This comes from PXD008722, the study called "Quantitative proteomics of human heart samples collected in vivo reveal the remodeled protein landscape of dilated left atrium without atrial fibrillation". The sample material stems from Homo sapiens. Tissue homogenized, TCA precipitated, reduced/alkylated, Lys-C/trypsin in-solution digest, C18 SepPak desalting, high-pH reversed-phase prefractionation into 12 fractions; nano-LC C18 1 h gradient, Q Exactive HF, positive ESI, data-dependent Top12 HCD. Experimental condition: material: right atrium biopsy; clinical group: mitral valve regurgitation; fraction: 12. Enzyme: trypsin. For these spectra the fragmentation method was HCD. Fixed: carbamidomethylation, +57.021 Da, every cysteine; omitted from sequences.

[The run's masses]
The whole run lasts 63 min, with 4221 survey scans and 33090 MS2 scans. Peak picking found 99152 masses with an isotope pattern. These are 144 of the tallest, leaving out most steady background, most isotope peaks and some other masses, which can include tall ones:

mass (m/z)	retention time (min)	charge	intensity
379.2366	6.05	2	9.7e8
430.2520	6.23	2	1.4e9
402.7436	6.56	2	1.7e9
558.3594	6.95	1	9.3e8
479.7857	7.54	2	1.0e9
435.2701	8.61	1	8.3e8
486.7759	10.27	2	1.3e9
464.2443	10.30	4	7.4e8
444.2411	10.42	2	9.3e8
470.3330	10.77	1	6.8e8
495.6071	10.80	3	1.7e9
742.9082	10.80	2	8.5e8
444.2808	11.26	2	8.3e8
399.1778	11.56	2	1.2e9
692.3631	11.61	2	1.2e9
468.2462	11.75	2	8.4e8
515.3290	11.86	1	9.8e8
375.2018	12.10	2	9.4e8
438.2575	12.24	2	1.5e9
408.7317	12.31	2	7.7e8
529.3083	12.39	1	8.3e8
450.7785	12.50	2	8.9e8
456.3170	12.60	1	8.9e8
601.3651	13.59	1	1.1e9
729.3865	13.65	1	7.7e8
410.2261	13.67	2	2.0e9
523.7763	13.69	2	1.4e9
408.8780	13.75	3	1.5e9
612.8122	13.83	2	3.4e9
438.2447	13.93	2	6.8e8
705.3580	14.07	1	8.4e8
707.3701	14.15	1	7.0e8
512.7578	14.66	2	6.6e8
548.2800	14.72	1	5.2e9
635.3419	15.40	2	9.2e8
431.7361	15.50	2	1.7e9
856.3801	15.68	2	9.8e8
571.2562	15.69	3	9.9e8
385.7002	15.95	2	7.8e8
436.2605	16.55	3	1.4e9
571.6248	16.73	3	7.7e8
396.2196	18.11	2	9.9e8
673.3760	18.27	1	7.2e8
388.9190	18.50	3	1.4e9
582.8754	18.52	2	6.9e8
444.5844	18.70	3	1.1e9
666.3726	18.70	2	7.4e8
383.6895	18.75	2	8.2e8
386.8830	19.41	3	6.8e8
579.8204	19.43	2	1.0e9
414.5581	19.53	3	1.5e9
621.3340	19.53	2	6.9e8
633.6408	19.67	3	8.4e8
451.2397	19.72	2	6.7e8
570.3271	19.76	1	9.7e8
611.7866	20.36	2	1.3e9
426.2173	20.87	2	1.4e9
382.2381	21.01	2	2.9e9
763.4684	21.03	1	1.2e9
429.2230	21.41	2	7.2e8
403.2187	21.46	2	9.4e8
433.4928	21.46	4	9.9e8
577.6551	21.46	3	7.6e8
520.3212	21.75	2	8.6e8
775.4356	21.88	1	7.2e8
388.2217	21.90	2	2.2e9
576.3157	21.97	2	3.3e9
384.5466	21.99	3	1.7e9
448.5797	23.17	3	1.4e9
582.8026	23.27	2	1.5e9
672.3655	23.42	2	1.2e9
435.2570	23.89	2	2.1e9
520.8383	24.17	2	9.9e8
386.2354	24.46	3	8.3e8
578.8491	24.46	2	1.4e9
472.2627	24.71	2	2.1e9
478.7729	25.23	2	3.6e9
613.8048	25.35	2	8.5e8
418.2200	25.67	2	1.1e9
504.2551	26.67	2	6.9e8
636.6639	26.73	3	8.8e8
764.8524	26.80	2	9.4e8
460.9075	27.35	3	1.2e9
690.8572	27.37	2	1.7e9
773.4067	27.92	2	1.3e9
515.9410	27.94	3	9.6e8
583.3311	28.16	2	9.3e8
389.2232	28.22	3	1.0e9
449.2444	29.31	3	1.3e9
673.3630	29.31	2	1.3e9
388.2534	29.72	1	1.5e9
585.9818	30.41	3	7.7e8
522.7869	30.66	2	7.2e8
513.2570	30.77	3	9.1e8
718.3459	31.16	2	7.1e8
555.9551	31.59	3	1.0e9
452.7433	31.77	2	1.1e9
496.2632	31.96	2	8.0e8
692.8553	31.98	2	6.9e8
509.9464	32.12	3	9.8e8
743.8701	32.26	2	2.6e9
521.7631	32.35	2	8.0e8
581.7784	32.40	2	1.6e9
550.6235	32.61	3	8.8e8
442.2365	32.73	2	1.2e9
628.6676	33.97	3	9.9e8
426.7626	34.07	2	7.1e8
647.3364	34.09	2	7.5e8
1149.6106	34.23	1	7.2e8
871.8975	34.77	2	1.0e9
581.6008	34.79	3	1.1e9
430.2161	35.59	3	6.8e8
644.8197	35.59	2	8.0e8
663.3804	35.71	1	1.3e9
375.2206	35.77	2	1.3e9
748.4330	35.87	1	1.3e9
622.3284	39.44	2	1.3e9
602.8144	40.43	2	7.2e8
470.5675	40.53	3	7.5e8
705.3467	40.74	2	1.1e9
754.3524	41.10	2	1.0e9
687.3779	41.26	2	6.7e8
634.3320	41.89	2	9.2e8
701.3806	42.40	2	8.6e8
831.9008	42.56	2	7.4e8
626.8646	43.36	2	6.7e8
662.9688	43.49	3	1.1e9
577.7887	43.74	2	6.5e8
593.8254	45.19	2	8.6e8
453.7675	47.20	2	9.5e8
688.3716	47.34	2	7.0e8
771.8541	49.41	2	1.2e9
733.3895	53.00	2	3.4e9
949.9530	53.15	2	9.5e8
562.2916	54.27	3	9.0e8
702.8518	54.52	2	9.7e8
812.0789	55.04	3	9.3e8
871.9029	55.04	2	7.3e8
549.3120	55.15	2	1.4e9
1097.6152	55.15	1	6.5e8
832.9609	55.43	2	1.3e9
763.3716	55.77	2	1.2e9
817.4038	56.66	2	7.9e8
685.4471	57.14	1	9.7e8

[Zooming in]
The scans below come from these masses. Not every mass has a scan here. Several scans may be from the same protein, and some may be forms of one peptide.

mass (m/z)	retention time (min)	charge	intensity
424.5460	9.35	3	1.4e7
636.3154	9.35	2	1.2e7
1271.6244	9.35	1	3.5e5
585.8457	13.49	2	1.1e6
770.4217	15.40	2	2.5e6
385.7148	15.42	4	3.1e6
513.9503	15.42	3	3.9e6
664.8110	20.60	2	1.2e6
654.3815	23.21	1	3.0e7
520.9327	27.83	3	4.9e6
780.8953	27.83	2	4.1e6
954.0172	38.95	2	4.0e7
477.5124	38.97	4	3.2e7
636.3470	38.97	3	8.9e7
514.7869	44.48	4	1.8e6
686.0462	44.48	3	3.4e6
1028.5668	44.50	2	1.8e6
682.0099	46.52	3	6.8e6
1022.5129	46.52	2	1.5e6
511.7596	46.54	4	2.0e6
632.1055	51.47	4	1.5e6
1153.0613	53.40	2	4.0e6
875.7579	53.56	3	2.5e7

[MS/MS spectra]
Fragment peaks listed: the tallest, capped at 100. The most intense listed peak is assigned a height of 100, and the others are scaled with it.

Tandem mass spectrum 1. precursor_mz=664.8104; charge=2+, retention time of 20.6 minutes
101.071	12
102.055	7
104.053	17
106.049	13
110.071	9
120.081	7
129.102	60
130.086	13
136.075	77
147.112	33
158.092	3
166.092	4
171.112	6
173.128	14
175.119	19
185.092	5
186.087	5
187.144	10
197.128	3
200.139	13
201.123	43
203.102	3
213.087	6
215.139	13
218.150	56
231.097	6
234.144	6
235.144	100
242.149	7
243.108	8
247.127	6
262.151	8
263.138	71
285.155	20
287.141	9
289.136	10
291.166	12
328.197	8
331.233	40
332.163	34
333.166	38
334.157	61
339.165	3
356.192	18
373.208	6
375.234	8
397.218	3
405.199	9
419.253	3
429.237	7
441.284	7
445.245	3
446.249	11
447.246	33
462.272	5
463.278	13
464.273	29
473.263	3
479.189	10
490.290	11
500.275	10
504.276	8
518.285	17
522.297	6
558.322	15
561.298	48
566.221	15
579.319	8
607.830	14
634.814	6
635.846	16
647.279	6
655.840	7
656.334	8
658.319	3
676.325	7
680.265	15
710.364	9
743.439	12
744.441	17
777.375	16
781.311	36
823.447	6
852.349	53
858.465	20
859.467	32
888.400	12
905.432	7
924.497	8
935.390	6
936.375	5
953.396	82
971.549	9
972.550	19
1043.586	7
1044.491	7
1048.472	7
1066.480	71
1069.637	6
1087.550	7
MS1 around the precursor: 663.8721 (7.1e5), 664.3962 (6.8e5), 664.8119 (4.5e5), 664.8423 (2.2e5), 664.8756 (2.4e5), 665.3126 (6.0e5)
Assignment: YVITATNS(+27.99)CGSK
Confidence: 85%
Source protein: Titin (TTN, Q8WZ42)
Ions assigned: y1 at 147.112, y2 at 234.144, y3 at 291.166, y5 at 566.221, y6 at 680.265, y7 at 781.311, y8 at 852.349, y9 at 953.396, y10 at 1066.480, b2 at 263.138, y1-H2O at 129.102, y1-NH3 at 130.086, y9-H2O at 935.390, y9-NH3 at 936.375, y10-H2O at 1048.472, a2 at 235.144, imm Y at 136.075

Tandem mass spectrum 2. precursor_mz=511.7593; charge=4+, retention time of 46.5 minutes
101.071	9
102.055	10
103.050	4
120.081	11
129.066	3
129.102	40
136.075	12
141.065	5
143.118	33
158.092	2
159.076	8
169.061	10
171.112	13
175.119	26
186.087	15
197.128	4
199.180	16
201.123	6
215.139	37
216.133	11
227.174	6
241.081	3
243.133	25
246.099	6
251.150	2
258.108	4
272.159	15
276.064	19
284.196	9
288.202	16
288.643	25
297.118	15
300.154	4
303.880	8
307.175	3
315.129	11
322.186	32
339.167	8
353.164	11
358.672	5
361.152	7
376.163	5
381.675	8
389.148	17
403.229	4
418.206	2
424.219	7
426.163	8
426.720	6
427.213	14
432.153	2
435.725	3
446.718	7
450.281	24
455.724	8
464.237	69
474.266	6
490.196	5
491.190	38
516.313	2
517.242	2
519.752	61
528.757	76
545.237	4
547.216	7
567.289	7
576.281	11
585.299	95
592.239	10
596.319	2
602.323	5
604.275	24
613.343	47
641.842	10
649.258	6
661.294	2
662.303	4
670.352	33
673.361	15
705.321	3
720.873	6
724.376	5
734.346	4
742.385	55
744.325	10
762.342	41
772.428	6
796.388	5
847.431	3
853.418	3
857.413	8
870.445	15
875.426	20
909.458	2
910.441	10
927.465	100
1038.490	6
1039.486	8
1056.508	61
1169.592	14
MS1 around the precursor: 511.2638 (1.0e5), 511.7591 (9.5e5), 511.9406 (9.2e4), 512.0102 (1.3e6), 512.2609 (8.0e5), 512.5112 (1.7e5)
Assignment: SKCDITGLLEGQEYKFR
Confidence: 98%
Source protein: Titin (TTN, Q8WZ42)
Ions assigned: y1 at 175.119, y2 at 322.186, y3 at 450.281, y4 at 613.343, y4^2 at 307.175, y5 at 742.385, y6 at 870.445, y6^2 at 435.725, y7 at 927.465, y7^2 at 464.237, y8 at 1056.508, y8^2 at 528.757, y9 at 1169.592, y9^2 at 585.299, y10^2 at 641.842, y11^2 at 670.352, y12^2 at 720.873, b2 at 216.133, b3 at 376.163, b4 at 491.190, b4^2 at 246.099, b5 at 604.275, b6 at 705.321, b6^2 at 353.164, b7 at 762.342, b7^2 at 381.675, b8 at 875.426, y1-NH3 at 158.092, y4-NH3 at 596.319, y5-H2O at 724.376, y6-NH3 at 853.418, y6-H2O^2 at 426.720, y6-NH3^2 at 427.213, y7-H2O at 909.458, y7-NH3 at 910.441, y7-NH3^2 at 455.724, y8-H2O at 1038.490, y8-NH3 at 1039.486, y8-H2O^2 at 519.752, b7-H2O at 744.325, b8-H2O at 857.413, a5 at 576.281, a7 at 734.346, a8 at 847.431, int(TG-H2O) at 141.065, int(GL-CO) at 143.118, int(TG) at 159.076, int(GL) at 171.112, int(GQ) at 186.087, int(IT-H2O) at 197.128, int(LL-CO) at 199.180, int(IT) at 215.139, int(LL) at 227.174, int(QE) at 258.108, int(ITG) at 272.159, int(CD) at 276.064, int(GLL) at 284.196, int(EGQ-H2O) at 297.118, int(LEG) at 300.154, int(EGQ) at 315.129, int(CDI) at 389.148, int(CDIT) at 490.196, int(KCDI) at 517.242, imm Q at 101.071, imm E at 102.055, imm F at 120.081, imm Y at 136.075
Another precursor seems to contribute: ELYQQVVAQADLR, 3+, precursor 511.61. Ions: b2 at 243.133, y2 at 288.202, y3 at 403.229, y4 at 474.266, y5 at 602.323, y6 at 673.361, y7 at 772.428

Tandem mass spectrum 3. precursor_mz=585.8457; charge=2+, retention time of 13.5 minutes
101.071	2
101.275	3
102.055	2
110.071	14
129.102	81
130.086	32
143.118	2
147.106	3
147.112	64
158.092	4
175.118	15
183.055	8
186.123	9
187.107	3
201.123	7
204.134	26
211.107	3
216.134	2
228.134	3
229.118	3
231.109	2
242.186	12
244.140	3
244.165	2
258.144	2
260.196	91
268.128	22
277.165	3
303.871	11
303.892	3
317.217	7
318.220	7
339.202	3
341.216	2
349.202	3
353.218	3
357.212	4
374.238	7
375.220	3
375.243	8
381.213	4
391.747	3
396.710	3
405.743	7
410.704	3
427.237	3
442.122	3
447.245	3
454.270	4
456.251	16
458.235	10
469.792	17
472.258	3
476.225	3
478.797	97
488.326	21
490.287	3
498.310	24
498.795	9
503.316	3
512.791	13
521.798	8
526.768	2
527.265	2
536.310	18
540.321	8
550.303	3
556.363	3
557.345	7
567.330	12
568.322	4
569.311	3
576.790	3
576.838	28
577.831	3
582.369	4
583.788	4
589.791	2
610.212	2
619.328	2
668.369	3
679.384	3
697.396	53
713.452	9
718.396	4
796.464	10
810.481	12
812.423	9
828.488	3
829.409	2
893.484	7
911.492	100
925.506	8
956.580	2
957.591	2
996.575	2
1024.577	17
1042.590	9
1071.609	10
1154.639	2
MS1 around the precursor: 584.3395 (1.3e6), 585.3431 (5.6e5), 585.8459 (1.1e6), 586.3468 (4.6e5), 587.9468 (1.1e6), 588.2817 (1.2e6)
Assignment: VN(+0.98)SRPIKDLK
Confidence: 99%
Source protein: Titin (TTN, Q8WZ42)
Ions assigned: y1 at 147.112, y2 at 260.196, y3 at 375.220, y4 at 503.316, y6 at 713.452, y8 at 956.580, y8^2 at 478.797, y9 at 1071.609, y9^2 at 536.310, b4 at 458.235, b6 at 668.369, b7 at 796.464, b8 at 911.492, b8^2 at 456.251, b9 at 1024.577, b9^2 at 512.791, y1-H2O at 129.102, y1-NH3 at 130.086, y2-H2O at 242.186, y3-H2O at 357.212, y8-H2O^2 at 469.792, b8-H2O at 893.484, b8-H2O^2 at 447.245, a2 at 187.107, a9 at 996.575, prec-H2O^2 at 576.838, int(DL-CO) at 201.123, int(DL) at 229.118, int(SR) at 244.140, y8 isotope at 957.591

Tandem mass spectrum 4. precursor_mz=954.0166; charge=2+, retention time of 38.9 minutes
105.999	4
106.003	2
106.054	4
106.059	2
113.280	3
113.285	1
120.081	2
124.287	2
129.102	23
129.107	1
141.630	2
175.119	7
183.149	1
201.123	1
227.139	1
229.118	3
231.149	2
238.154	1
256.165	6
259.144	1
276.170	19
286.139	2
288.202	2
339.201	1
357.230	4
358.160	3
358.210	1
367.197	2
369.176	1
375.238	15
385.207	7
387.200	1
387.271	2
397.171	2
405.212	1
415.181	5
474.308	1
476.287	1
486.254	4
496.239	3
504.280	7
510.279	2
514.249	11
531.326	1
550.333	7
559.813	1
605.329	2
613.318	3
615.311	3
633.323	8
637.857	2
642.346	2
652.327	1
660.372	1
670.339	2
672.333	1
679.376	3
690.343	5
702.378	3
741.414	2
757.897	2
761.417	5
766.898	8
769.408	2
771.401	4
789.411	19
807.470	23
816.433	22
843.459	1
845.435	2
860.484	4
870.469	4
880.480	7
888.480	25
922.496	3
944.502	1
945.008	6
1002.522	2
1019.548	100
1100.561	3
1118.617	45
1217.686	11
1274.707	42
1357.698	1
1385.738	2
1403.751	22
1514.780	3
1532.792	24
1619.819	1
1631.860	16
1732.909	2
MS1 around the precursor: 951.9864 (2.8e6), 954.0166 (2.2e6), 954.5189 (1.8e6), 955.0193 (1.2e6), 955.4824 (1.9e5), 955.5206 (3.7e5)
Assignment: FKVEEGVVPDKEYVLR
Confidence: 99%
Source protein: Titin (TTN, Q8WZ42)
Ions assigned: y1 at 175.119, y2 at 288.202, y3 at 387.271, y4 at 550.333, y5 at 679.376, y6 at 807.470, y7 at 922.496, y8 at 1019.548, y8^2 at 510.279, y9 at 1118.617, y9^2 at 559.813, y10 at 1217.686, y11 at 1274.707, y11^2 at 637.857, y12 at 1403.751, y12^2 at 702.378, y13 at 1532.792, y13^2 at 766.898, y14 at 1631.860, y14^2 at 816.433, y15^2 at 880.480, b2 at 276.170, b3 at 375.238, b4 at 504.280, b5 at 633.323, b6 at 690.343, b7 at 789.411, b8 at 888.480, b10 at 1100.561, b12 at 1357.698, b14 at 1619.819, b15 at 1732.909, y8-NH3 at 1002.522, y12-H2O at 1385.738, y13-H2O at 1514.780, y13-H2O^2 at 757.897, b2-NH3 at 259.144, b3-H2O at 357.230, b3-NH3 at 358.210, b5-H2O at 615.311, b6-H2O at 672.333, b7-H2O at 771.401, b8-H2O at 870.469, a4 at 476.287, a5 at 605.329, a7 at 761.417, a8 at 860.484, prec-H2O^2 at 945.008, int(VE-CO) at 201.123, int(VE) at 229.118, int(GVV) at 256.165, int(EGV) at 286.139, int(VEE) at 358.160, int(EGVV) at 385.207, int(VEEG) at 415.181, int(KVEE) at 486.254, imm F at 120.081

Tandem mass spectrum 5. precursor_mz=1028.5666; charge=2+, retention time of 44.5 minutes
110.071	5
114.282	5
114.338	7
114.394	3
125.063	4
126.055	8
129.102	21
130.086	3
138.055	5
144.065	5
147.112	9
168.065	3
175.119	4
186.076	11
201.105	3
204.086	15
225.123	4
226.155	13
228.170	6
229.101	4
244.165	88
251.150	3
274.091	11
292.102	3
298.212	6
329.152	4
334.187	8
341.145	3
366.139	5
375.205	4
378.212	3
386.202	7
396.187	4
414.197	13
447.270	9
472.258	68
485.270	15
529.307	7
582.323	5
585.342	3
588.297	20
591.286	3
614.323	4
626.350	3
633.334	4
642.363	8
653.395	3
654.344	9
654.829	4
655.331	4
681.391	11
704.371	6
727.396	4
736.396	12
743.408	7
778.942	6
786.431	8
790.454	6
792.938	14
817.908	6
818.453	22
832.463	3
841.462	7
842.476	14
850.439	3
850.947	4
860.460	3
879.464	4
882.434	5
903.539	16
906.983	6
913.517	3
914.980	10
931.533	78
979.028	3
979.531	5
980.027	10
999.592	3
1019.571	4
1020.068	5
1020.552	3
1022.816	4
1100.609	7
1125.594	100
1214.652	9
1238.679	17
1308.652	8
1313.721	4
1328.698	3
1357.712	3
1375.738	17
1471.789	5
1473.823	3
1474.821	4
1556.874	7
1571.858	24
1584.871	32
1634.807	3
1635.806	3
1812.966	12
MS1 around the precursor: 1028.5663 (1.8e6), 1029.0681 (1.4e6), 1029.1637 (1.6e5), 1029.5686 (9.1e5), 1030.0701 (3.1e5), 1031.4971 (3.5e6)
Assignment: VKAGEPVHIPADVTGLPMPK
Confidence: 99%
Source protein: Titin (TTN, Q8WZ42)
Ions assigned: y1 at 147.112, y2 at 244.165, y3 at 375.205, y4 at 472.258, y5 at 585.342, y6 at 642.363, y7 at 743.408, y8 at 842.476, y11 at 1125.594, y12 at 1238.679, y13 at 1375.738, y15 at 1571.858, y15^2 at 786.431, y16^2 at 850.947, y17^2 at 879.464, y18^2 at 914.980, y19^2 at 979.028, b2 at 228.170, b5 at 485.270, b6 at 582.323, b7 at 681.391, b8 at 818.453, b9 at 931.533, b12 at 1214.652, b13 at 1313.721, b15 at 1471.789, b15^2 at 736.396, b16 at 1584.871, b16^2 at 792.938, b17^2 at 841.462, b18 at 1812.966, b18^2 at 906.983, y1-H2O at 129.102, y1-NH3 at 130.086, y2-H2O at 226.155, b9-H2O at 913.517, b15-H2O^2 at 727.396, b17-H2O^2 at 832.463, a7 at 653.395, a8 at 790.454, a9 at 903.539, a16 at 1556.874, int(PM-CO) at 201.105, int(PM) at 229.101, int(HI) at 251.150, int(PVH) at 334.187, int(KAGE) at 386.202, int(PVHI) at 447.270, imm H at 110.071, y19^2 isotope at 979.531, y19^2 2nd isotope at 980.027

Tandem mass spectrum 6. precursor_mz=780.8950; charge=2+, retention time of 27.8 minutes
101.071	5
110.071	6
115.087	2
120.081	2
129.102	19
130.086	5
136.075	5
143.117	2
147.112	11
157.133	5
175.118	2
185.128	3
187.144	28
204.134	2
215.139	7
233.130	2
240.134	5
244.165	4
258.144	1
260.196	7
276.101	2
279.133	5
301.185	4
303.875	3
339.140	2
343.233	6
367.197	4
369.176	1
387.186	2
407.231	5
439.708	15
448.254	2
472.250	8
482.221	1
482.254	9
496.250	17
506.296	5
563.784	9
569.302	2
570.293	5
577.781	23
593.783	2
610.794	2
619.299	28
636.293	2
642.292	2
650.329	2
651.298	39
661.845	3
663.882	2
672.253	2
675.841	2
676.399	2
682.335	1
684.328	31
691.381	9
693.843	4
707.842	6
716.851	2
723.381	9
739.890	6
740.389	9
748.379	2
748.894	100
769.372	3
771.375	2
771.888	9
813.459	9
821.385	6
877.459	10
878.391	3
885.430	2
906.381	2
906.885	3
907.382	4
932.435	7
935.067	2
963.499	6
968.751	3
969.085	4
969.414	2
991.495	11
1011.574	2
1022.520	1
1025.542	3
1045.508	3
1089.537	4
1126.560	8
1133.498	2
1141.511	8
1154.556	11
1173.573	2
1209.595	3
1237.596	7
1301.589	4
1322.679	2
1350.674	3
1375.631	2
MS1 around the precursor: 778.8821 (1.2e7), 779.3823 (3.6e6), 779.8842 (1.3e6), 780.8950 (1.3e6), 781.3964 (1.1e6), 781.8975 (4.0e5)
Assignment: DSLRPDHGLYM(+15.99)IK
Confidence: 99%
Source protein: Titin (TTN, Q8WZ42)
Ions assigned: y1 at 147.112, y2 at 260.196, y3 at 407.231, y4 at 570.293, y7 at 877.459, y9 at 1089.537, y12^2 at 723.381, b4 at 472.250, b5 at 569.302, b6 at 684.328, b7 at 821.385, b8^2 at 439.708, b9 at 991.495, b9^2 at 496.250, b10 at 1154.556, b10^2 at 577.781, b11 at 1301.589, b11^2 at 651.298, b12^2 at 707.842, y1-H2O at 129.102, y1-NH3 at 130.086, y3-CH4SO at 343.233, y4-CH4SO at 506.296, y6-CH4SO at 676.399, y7-CH4SO at 813.459, y9-CH4SO at 1025.542, y12-CH4SO^2 at 691.381, b11-CH4SO at 1237.596, b11-H2O^2 at 642.292, b12-CH4SO at 1350.674, a9 at 963.499, a10 at 1126.560, prec-CH4SO^2 at 748.894, prec-H2O^2 at 771.888, imm H at 110.071, imm Y at 136.075
Another precursor seems to contribute: EKEQIYSSLDYGK, 2+, precursor 780.38. Ions: y2 at 204.134, b2 at 258.144, y3 at 367.197, b3 at 387.186, y4 at 482.221, y6 at 682.335, y7 at 769.372, y8 at 932.435, y10 at 1173.573

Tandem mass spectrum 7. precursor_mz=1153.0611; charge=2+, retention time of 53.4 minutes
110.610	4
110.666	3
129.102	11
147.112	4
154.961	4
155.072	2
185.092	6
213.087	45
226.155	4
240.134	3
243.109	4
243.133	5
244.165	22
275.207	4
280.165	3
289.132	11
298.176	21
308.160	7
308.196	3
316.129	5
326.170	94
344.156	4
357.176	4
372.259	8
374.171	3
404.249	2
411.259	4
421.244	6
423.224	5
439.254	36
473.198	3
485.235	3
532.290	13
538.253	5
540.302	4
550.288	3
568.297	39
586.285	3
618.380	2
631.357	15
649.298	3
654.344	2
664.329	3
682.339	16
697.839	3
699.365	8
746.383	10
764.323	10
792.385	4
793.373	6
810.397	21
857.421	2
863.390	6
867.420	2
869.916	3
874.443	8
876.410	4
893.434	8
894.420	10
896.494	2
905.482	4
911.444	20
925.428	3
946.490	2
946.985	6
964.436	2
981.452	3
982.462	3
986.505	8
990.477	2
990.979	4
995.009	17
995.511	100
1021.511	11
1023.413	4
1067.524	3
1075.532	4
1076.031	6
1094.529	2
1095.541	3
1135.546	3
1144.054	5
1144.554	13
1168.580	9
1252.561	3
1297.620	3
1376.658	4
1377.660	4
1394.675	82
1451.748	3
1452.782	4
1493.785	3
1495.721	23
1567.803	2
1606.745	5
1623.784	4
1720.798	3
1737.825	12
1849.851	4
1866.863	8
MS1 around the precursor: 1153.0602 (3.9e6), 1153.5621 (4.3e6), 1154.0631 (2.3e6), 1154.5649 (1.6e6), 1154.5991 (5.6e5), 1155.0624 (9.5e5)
Assignment: WEPPLDDGGSEIIN(+0.98)YTLEKK
Confidence: 25%
Source protein: Titin (TTN, Q8WZ42), if the peptide is right
Ions assigned: y1 at 147.112, y2 at 275.207, y3 at 404.249, y5 at 618.380, y14 at 1567.803, y17^2 at 946.985, y18^2 at 995.511, b2 at 316.129, y1-H2O at 129.102, y18-H2O^2 at 986.505, prec-H2O^2 at 1144.054, prec-NH3^2 at 1144.554

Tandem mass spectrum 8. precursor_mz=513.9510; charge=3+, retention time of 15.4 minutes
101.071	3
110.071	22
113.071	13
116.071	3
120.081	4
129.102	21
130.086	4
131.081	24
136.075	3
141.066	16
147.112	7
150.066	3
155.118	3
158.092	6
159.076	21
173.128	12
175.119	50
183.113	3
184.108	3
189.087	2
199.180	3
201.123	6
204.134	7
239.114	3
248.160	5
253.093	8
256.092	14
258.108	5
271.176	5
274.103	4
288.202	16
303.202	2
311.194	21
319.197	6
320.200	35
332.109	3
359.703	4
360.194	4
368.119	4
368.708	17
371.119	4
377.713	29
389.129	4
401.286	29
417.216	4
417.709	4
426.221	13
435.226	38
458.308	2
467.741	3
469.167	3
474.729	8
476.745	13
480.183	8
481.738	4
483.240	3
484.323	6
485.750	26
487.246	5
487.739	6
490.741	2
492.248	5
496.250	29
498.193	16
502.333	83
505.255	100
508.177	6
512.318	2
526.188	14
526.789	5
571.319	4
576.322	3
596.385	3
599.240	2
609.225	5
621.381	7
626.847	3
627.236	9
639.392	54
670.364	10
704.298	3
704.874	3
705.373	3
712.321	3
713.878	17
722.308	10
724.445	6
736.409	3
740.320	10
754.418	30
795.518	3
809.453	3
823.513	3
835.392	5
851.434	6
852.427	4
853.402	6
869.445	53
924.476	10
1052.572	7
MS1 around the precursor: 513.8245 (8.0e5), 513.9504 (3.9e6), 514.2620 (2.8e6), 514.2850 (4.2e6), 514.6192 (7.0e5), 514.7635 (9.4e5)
Assignment: LSSTVKDTNFKATK
Confidence: 90%
Source protein: Titin (TTN, Q8WZ42)
Ions assigned: y1 at 147.112, y2 at 248.160, y3 at 319.197, y7 at 809.453, y8 at 924.476, y9 at 1052.572, y9^2 at 526.789, y10^2 at 576.322, y11^2 at 626.847, y12^2 at 670.364, y13^2 at 713.878, b2 at 201.123, y1-H2O at 129.102, y1-NH3 at 130.086, y2-NH3^2 at 116.071, y13-H2O^2 at 704.874, y13-NH3^2 at 705.373, b2-H2O at 183.113, a2 at 173.128, imm F at 120.081

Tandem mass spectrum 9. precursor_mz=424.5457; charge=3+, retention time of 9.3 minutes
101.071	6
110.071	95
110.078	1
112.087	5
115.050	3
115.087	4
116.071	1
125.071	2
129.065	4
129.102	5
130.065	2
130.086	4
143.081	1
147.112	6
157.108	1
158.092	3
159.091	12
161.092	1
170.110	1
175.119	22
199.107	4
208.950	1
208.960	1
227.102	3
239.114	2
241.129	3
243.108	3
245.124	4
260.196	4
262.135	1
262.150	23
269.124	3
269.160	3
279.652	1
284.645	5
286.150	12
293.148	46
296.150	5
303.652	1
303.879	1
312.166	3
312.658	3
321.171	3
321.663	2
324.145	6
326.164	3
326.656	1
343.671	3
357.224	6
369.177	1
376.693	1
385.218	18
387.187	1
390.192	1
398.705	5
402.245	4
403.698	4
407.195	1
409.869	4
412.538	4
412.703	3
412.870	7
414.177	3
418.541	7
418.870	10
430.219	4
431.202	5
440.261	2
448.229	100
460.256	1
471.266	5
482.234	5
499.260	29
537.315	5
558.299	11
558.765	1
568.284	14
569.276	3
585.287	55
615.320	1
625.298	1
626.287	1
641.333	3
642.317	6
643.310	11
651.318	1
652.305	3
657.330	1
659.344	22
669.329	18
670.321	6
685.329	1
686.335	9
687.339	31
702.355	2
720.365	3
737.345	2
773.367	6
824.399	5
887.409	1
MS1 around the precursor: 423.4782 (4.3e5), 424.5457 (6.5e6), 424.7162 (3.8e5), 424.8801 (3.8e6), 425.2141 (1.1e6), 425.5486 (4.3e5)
Assignment: REVNSTHWSR
Confidence: 99%
Source protein: Titin (TTN, Q8WZ42)
Ions assigned: y1 at 175.119, y2 at 262.150, y3 at 448.229, y4 at 585.287, y4^2 at 293.148, y5 at 686.335, y5^2 at 343.671, y6 at 773.367, y6^2 at 387.187, y7 at 887.409, b2 at 286.150, b3 at 385.218, b4 at 499.260, b6 at 687.339, b7 at 824.399, b7^2 at 412.703, y1-H2O at 157.108, y1-NH3 at 158.092, y2-NH3 at 245.124, y3-H2O at 430.219, y3-NH3 at 431.202, b2-NH3 at 269.124, b4-NH3 at 482.234, b4-H2O^2 at 241.129, b5-H2O at 568.284, b5-H2O^2 at 284.645, b6-H2O at 669.329, b7-H2O^2 at 403.698, a3 at 357.224, a4 at 471.266, a6 at 659.344, prec-H2O^3 at 418.541, prec-NH3^3 at 418.870, int(TH) at 239.114, int(HW-CO) at 296.150, int(HW) at 324.145, imm H at 110.071, imm R-NH3 at 112.087, imm W at 159.091

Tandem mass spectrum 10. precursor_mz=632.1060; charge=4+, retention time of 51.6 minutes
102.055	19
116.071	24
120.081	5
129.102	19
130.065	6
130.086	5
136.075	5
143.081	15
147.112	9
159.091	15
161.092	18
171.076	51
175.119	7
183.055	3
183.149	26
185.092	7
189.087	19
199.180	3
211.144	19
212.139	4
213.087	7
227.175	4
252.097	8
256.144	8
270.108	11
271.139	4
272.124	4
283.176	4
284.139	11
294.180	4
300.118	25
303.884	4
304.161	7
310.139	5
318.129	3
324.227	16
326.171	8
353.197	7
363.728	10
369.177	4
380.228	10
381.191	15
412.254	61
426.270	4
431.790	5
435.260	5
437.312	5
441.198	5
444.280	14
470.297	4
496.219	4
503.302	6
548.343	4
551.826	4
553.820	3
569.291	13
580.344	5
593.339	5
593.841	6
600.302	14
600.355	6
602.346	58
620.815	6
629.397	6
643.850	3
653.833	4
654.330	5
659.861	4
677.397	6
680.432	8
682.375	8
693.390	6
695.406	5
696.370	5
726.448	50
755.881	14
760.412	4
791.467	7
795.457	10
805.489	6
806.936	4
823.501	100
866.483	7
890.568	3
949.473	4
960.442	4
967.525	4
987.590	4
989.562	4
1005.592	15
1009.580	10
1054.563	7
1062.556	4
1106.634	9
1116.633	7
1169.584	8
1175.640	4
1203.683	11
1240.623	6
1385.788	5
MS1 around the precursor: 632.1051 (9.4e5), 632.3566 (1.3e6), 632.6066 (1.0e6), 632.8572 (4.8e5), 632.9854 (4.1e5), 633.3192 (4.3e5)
Assignment: STEPILIKDPIDPPWPPGKPTVK
Confidence: 99%
Source protein: Titin (TTN, Q8WZ42)
Ions assigned: y1 at 147.112, y4 at 444.280, y6 at 629.397, y7 at 726.448, y7^2 at 363.728, y8 at 823.501, y8^2 at 412.254, y9 at 1009.580, y10 at 1106.634, y10^2 at 553.820, y11 at 1203.683, y11^2 at 602.346, y12^2 at 659.861, b2 at 189.087, b3 at 318.129, y1-H2O at 129.102, y1-NH3 at 130.086, y4-H2O at 426.270, y8-H2O at 805.489, y11-H2O^2 at 593.339, b2-H2O at 171.076, b3-H2O at 300.118, a2 at 161.092, int(PI-CO) at 183.149, int(DP-CO) at 185.092, int(IL-CO) at 199.180, int(PI) at 211.144, int(DP) at 213.087, int(IL) at 227.175, int(PW-CO) at 256.144, int(PGK) at 283.176, int(PW) at 284.139, int(DPP) at 310.139, int(PIL) at 324.227, int(DPI) at 326.171, int(PPGK) at 380.228, int(PPW) at 381.191, int(PILI) at 437.312, int(DPID) at 441.198, int(LIKD) at 470.297, int(DPPW) at 496.219, int(PGKPTV) at 580.344, int(PILIKD) at 680.432, imm E at 102.055, imm W at 159.091, y11-H2O^2 isotope at 593.841

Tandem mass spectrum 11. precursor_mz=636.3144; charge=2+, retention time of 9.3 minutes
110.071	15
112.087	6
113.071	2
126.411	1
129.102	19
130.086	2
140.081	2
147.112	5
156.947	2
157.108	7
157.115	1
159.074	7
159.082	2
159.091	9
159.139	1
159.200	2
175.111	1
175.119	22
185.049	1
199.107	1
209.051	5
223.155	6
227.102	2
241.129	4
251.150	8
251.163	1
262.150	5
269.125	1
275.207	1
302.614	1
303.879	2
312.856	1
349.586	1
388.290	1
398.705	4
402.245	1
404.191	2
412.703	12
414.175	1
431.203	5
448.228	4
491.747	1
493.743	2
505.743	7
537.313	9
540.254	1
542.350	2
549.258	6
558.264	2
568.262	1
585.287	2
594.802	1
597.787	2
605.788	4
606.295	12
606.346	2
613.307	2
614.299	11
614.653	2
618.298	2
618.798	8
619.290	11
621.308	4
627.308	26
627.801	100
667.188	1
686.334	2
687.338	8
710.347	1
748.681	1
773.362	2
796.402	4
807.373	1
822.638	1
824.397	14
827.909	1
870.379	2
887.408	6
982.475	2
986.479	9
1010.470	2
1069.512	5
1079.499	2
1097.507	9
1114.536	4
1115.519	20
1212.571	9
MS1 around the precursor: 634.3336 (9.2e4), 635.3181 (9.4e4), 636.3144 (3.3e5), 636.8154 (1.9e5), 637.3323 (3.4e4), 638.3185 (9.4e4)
The same neutral mass as scan 9, in a different charge state and at about the same time. The peaks in common include that scan's b7^2, y1, y2, y3, y4, y5, y6 and y7.
Assignment: REVNSTHWSR
Confidence: 99%
Source protein: Titin (TTN, Q8WZ42)
Ions assigned: y1 at 175.119, y2 at 262.150, y3 at 448.228, y4 at 585.287, y5 at 686.334, y6 at 773.362, y7 at 887.408, y8 at 986.479, y8^2 at 493.743, y9 at 1115.519, y9^2 at 558.264, b6 at 687.338, b7 at 824.397, b7^2 at 412.703, b8 at 1010.470, b8^2 at 505.743, b9 at 1097.507, b9^2 at 549.258, y1-H2O at 157.108, y3-NH3 at 431.203, y4-NH3 at 568.262, y7-NH3 at 870.379, b2-NH3 at 269.125, b7-NH3 at 807.373, b7-NH3^2 at 404.191, b9-H2O at 1079.499, b9-H2O^2 at 540.254, a7 at 796.402, a8 at 982.475, a9 at 1069.512, prec-H2O^2 at 627.308, prec-NH3^2 at 627.801, imm H at 110.071, imm R-NH3 at 112.087, imm W at 159.091

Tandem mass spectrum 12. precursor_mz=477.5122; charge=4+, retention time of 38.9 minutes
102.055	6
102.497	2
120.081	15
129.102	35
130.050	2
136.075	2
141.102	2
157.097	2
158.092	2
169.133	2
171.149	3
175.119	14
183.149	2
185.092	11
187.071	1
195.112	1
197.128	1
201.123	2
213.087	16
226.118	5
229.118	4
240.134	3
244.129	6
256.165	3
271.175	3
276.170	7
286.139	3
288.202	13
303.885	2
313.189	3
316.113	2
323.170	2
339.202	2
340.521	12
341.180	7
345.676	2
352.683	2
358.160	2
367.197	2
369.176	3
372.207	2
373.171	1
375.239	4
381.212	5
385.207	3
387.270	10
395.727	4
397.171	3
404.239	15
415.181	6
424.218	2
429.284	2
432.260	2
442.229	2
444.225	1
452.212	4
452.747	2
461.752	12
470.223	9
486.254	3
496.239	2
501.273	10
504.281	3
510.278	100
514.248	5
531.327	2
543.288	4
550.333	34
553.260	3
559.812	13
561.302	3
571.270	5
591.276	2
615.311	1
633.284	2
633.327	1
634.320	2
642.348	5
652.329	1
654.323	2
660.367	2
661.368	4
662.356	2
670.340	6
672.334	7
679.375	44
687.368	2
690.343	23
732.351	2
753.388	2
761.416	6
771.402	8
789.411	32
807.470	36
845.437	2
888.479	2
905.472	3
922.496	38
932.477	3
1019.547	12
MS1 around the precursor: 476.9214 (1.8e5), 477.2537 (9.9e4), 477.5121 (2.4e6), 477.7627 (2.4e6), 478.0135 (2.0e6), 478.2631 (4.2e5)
The same neutral mass as scan 4, at another charge and at about the same time. Shared peaks include scan 4's y3, y4, y5, y6, y7, y8, y8^2 and y9^2.
Assignment: FKVEEGVVPDKEYVLR
Confidence: 99%
Source protein: Titin (TTN, Q8WZ42)
Ions assigned: y1 at 175.119, y2 at 288.202, y3 at 387.270, y4 at 550.333, y5 at 679.375, y6 at 807.470, y6^2 at 404.239, y7 at 922.496, y7^2 at 461.752, y8 at 1019.547, y8^2 at 510.278, y8^3 at 340.521, y9^2 at 559.812, b2 at 276.170, b3 at 375.239, b4 at 504.281, b5 at 633.327, b6 at 690.343, b6^2 at 345.676, b7 at 789.411, b8 at 888.479, y1-NH3 at 158.092, y2-NH3 at 271.175, y5-H2O at 661.368, y5-NH3 at 662.356, y6-NH3^2 at 395.727, y7-NH3 at 905.472, y7-H2O^2 at 452.747, y8-H2O^2 at 501.273, b4-NH3^2 at 244.129, b5-H2O at 615.311, b6-H2O at 672.334, b7-H2O at 771.402, a7 at 761.416, int(GV-CO) at 129.102, int(GV) at 157.097, int(VP-CO) at 169.133, int(PD-CO) at 185.092, int(EG) at 187.071, int(VP) at 197.128, int(VE-CO) at 201.123, int(PD) at 213.087, int(VE) at 229.118, int(GVV) at 256.165, int(EGV) at 286.139, int(EEG) at 316.113, int(PDK) at 341.180, int(VEE) at 358.160, int(DKE) at 373.171, int(EGVV) at 385.207, int(VEEG) at 415.181, int(PDKE) at 470.223, int(KVEE) at 486.254, int(PDKEY) at 633.284, int(PDKEYV) at 732.351, imm E at 102.055, imm F at 120.081, imm Y at 136.075

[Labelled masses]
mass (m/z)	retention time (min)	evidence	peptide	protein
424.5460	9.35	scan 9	REVNSTHWSR	TTN
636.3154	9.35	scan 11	REVNSTHWSR	TTN
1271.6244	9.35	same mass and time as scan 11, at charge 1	REVNSTHWSR	TTN
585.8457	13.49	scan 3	VN(+0.98)SRPIKDLK	TTN
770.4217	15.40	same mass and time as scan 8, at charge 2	LSSTVKDTNFKATK	TTN
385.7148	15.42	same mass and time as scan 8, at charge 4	LSSTVKDTNFKATK	TTN
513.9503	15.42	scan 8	LSSTVKDTNFKATK	TTN
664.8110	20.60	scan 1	YVITATNS(+27.99)CGSK	TTN
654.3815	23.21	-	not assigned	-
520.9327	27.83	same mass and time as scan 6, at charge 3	DSLRPDHGLYM(+15.99)IK	TTN
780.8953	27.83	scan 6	DSLRPDHGLYM(+15.99)IK	TTN
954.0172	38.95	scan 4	FKVEEGVVPDKEYVLR	TTN
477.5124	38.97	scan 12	FKVEEGVVPDKEYVLR	TTN
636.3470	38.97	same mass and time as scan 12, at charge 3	FKVEEGVVPDKEYVLR	TTN
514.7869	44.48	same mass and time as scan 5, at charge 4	VKAGEPVHIPADVTGLPMPK	TTN
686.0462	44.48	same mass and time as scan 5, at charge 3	VKAGEPVHIPADVTGLPMPK	TTN
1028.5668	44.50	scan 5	VKAGEPVHIPADVTGLPMPK	TTN
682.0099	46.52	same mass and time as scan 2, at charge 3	SKCDITGLLEGQEYKFR	TTN
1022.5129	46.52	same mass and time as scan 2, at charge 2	SKCDITGLLEGQEYKFR	TTN
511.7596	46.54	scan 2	SKCDITGLLEGQEYKFR	TTN
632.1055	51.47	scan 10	STEPILIKDPIDPPWPPGKPTVK	TTN
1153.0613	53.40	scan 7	WEPPLDDGGSEIIN(+0.98)YTLEKK (only a guess)	TTN, if the peptide is right
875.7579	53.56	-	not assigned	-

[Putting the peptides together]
- Scans 1, 2, 3, 4, 5, 6, 8, 9, 10, 11 and 12: 9 peptides of Titin (TTN, Q8WZ42). These scans cover residues 14760-14773, 14898-14920, 15261-15286, 15697-15709, 15868-15877, 16101-16112, 16179-16195 and 16337-16356 of its 34350 residues. Scan 7 may belong here too.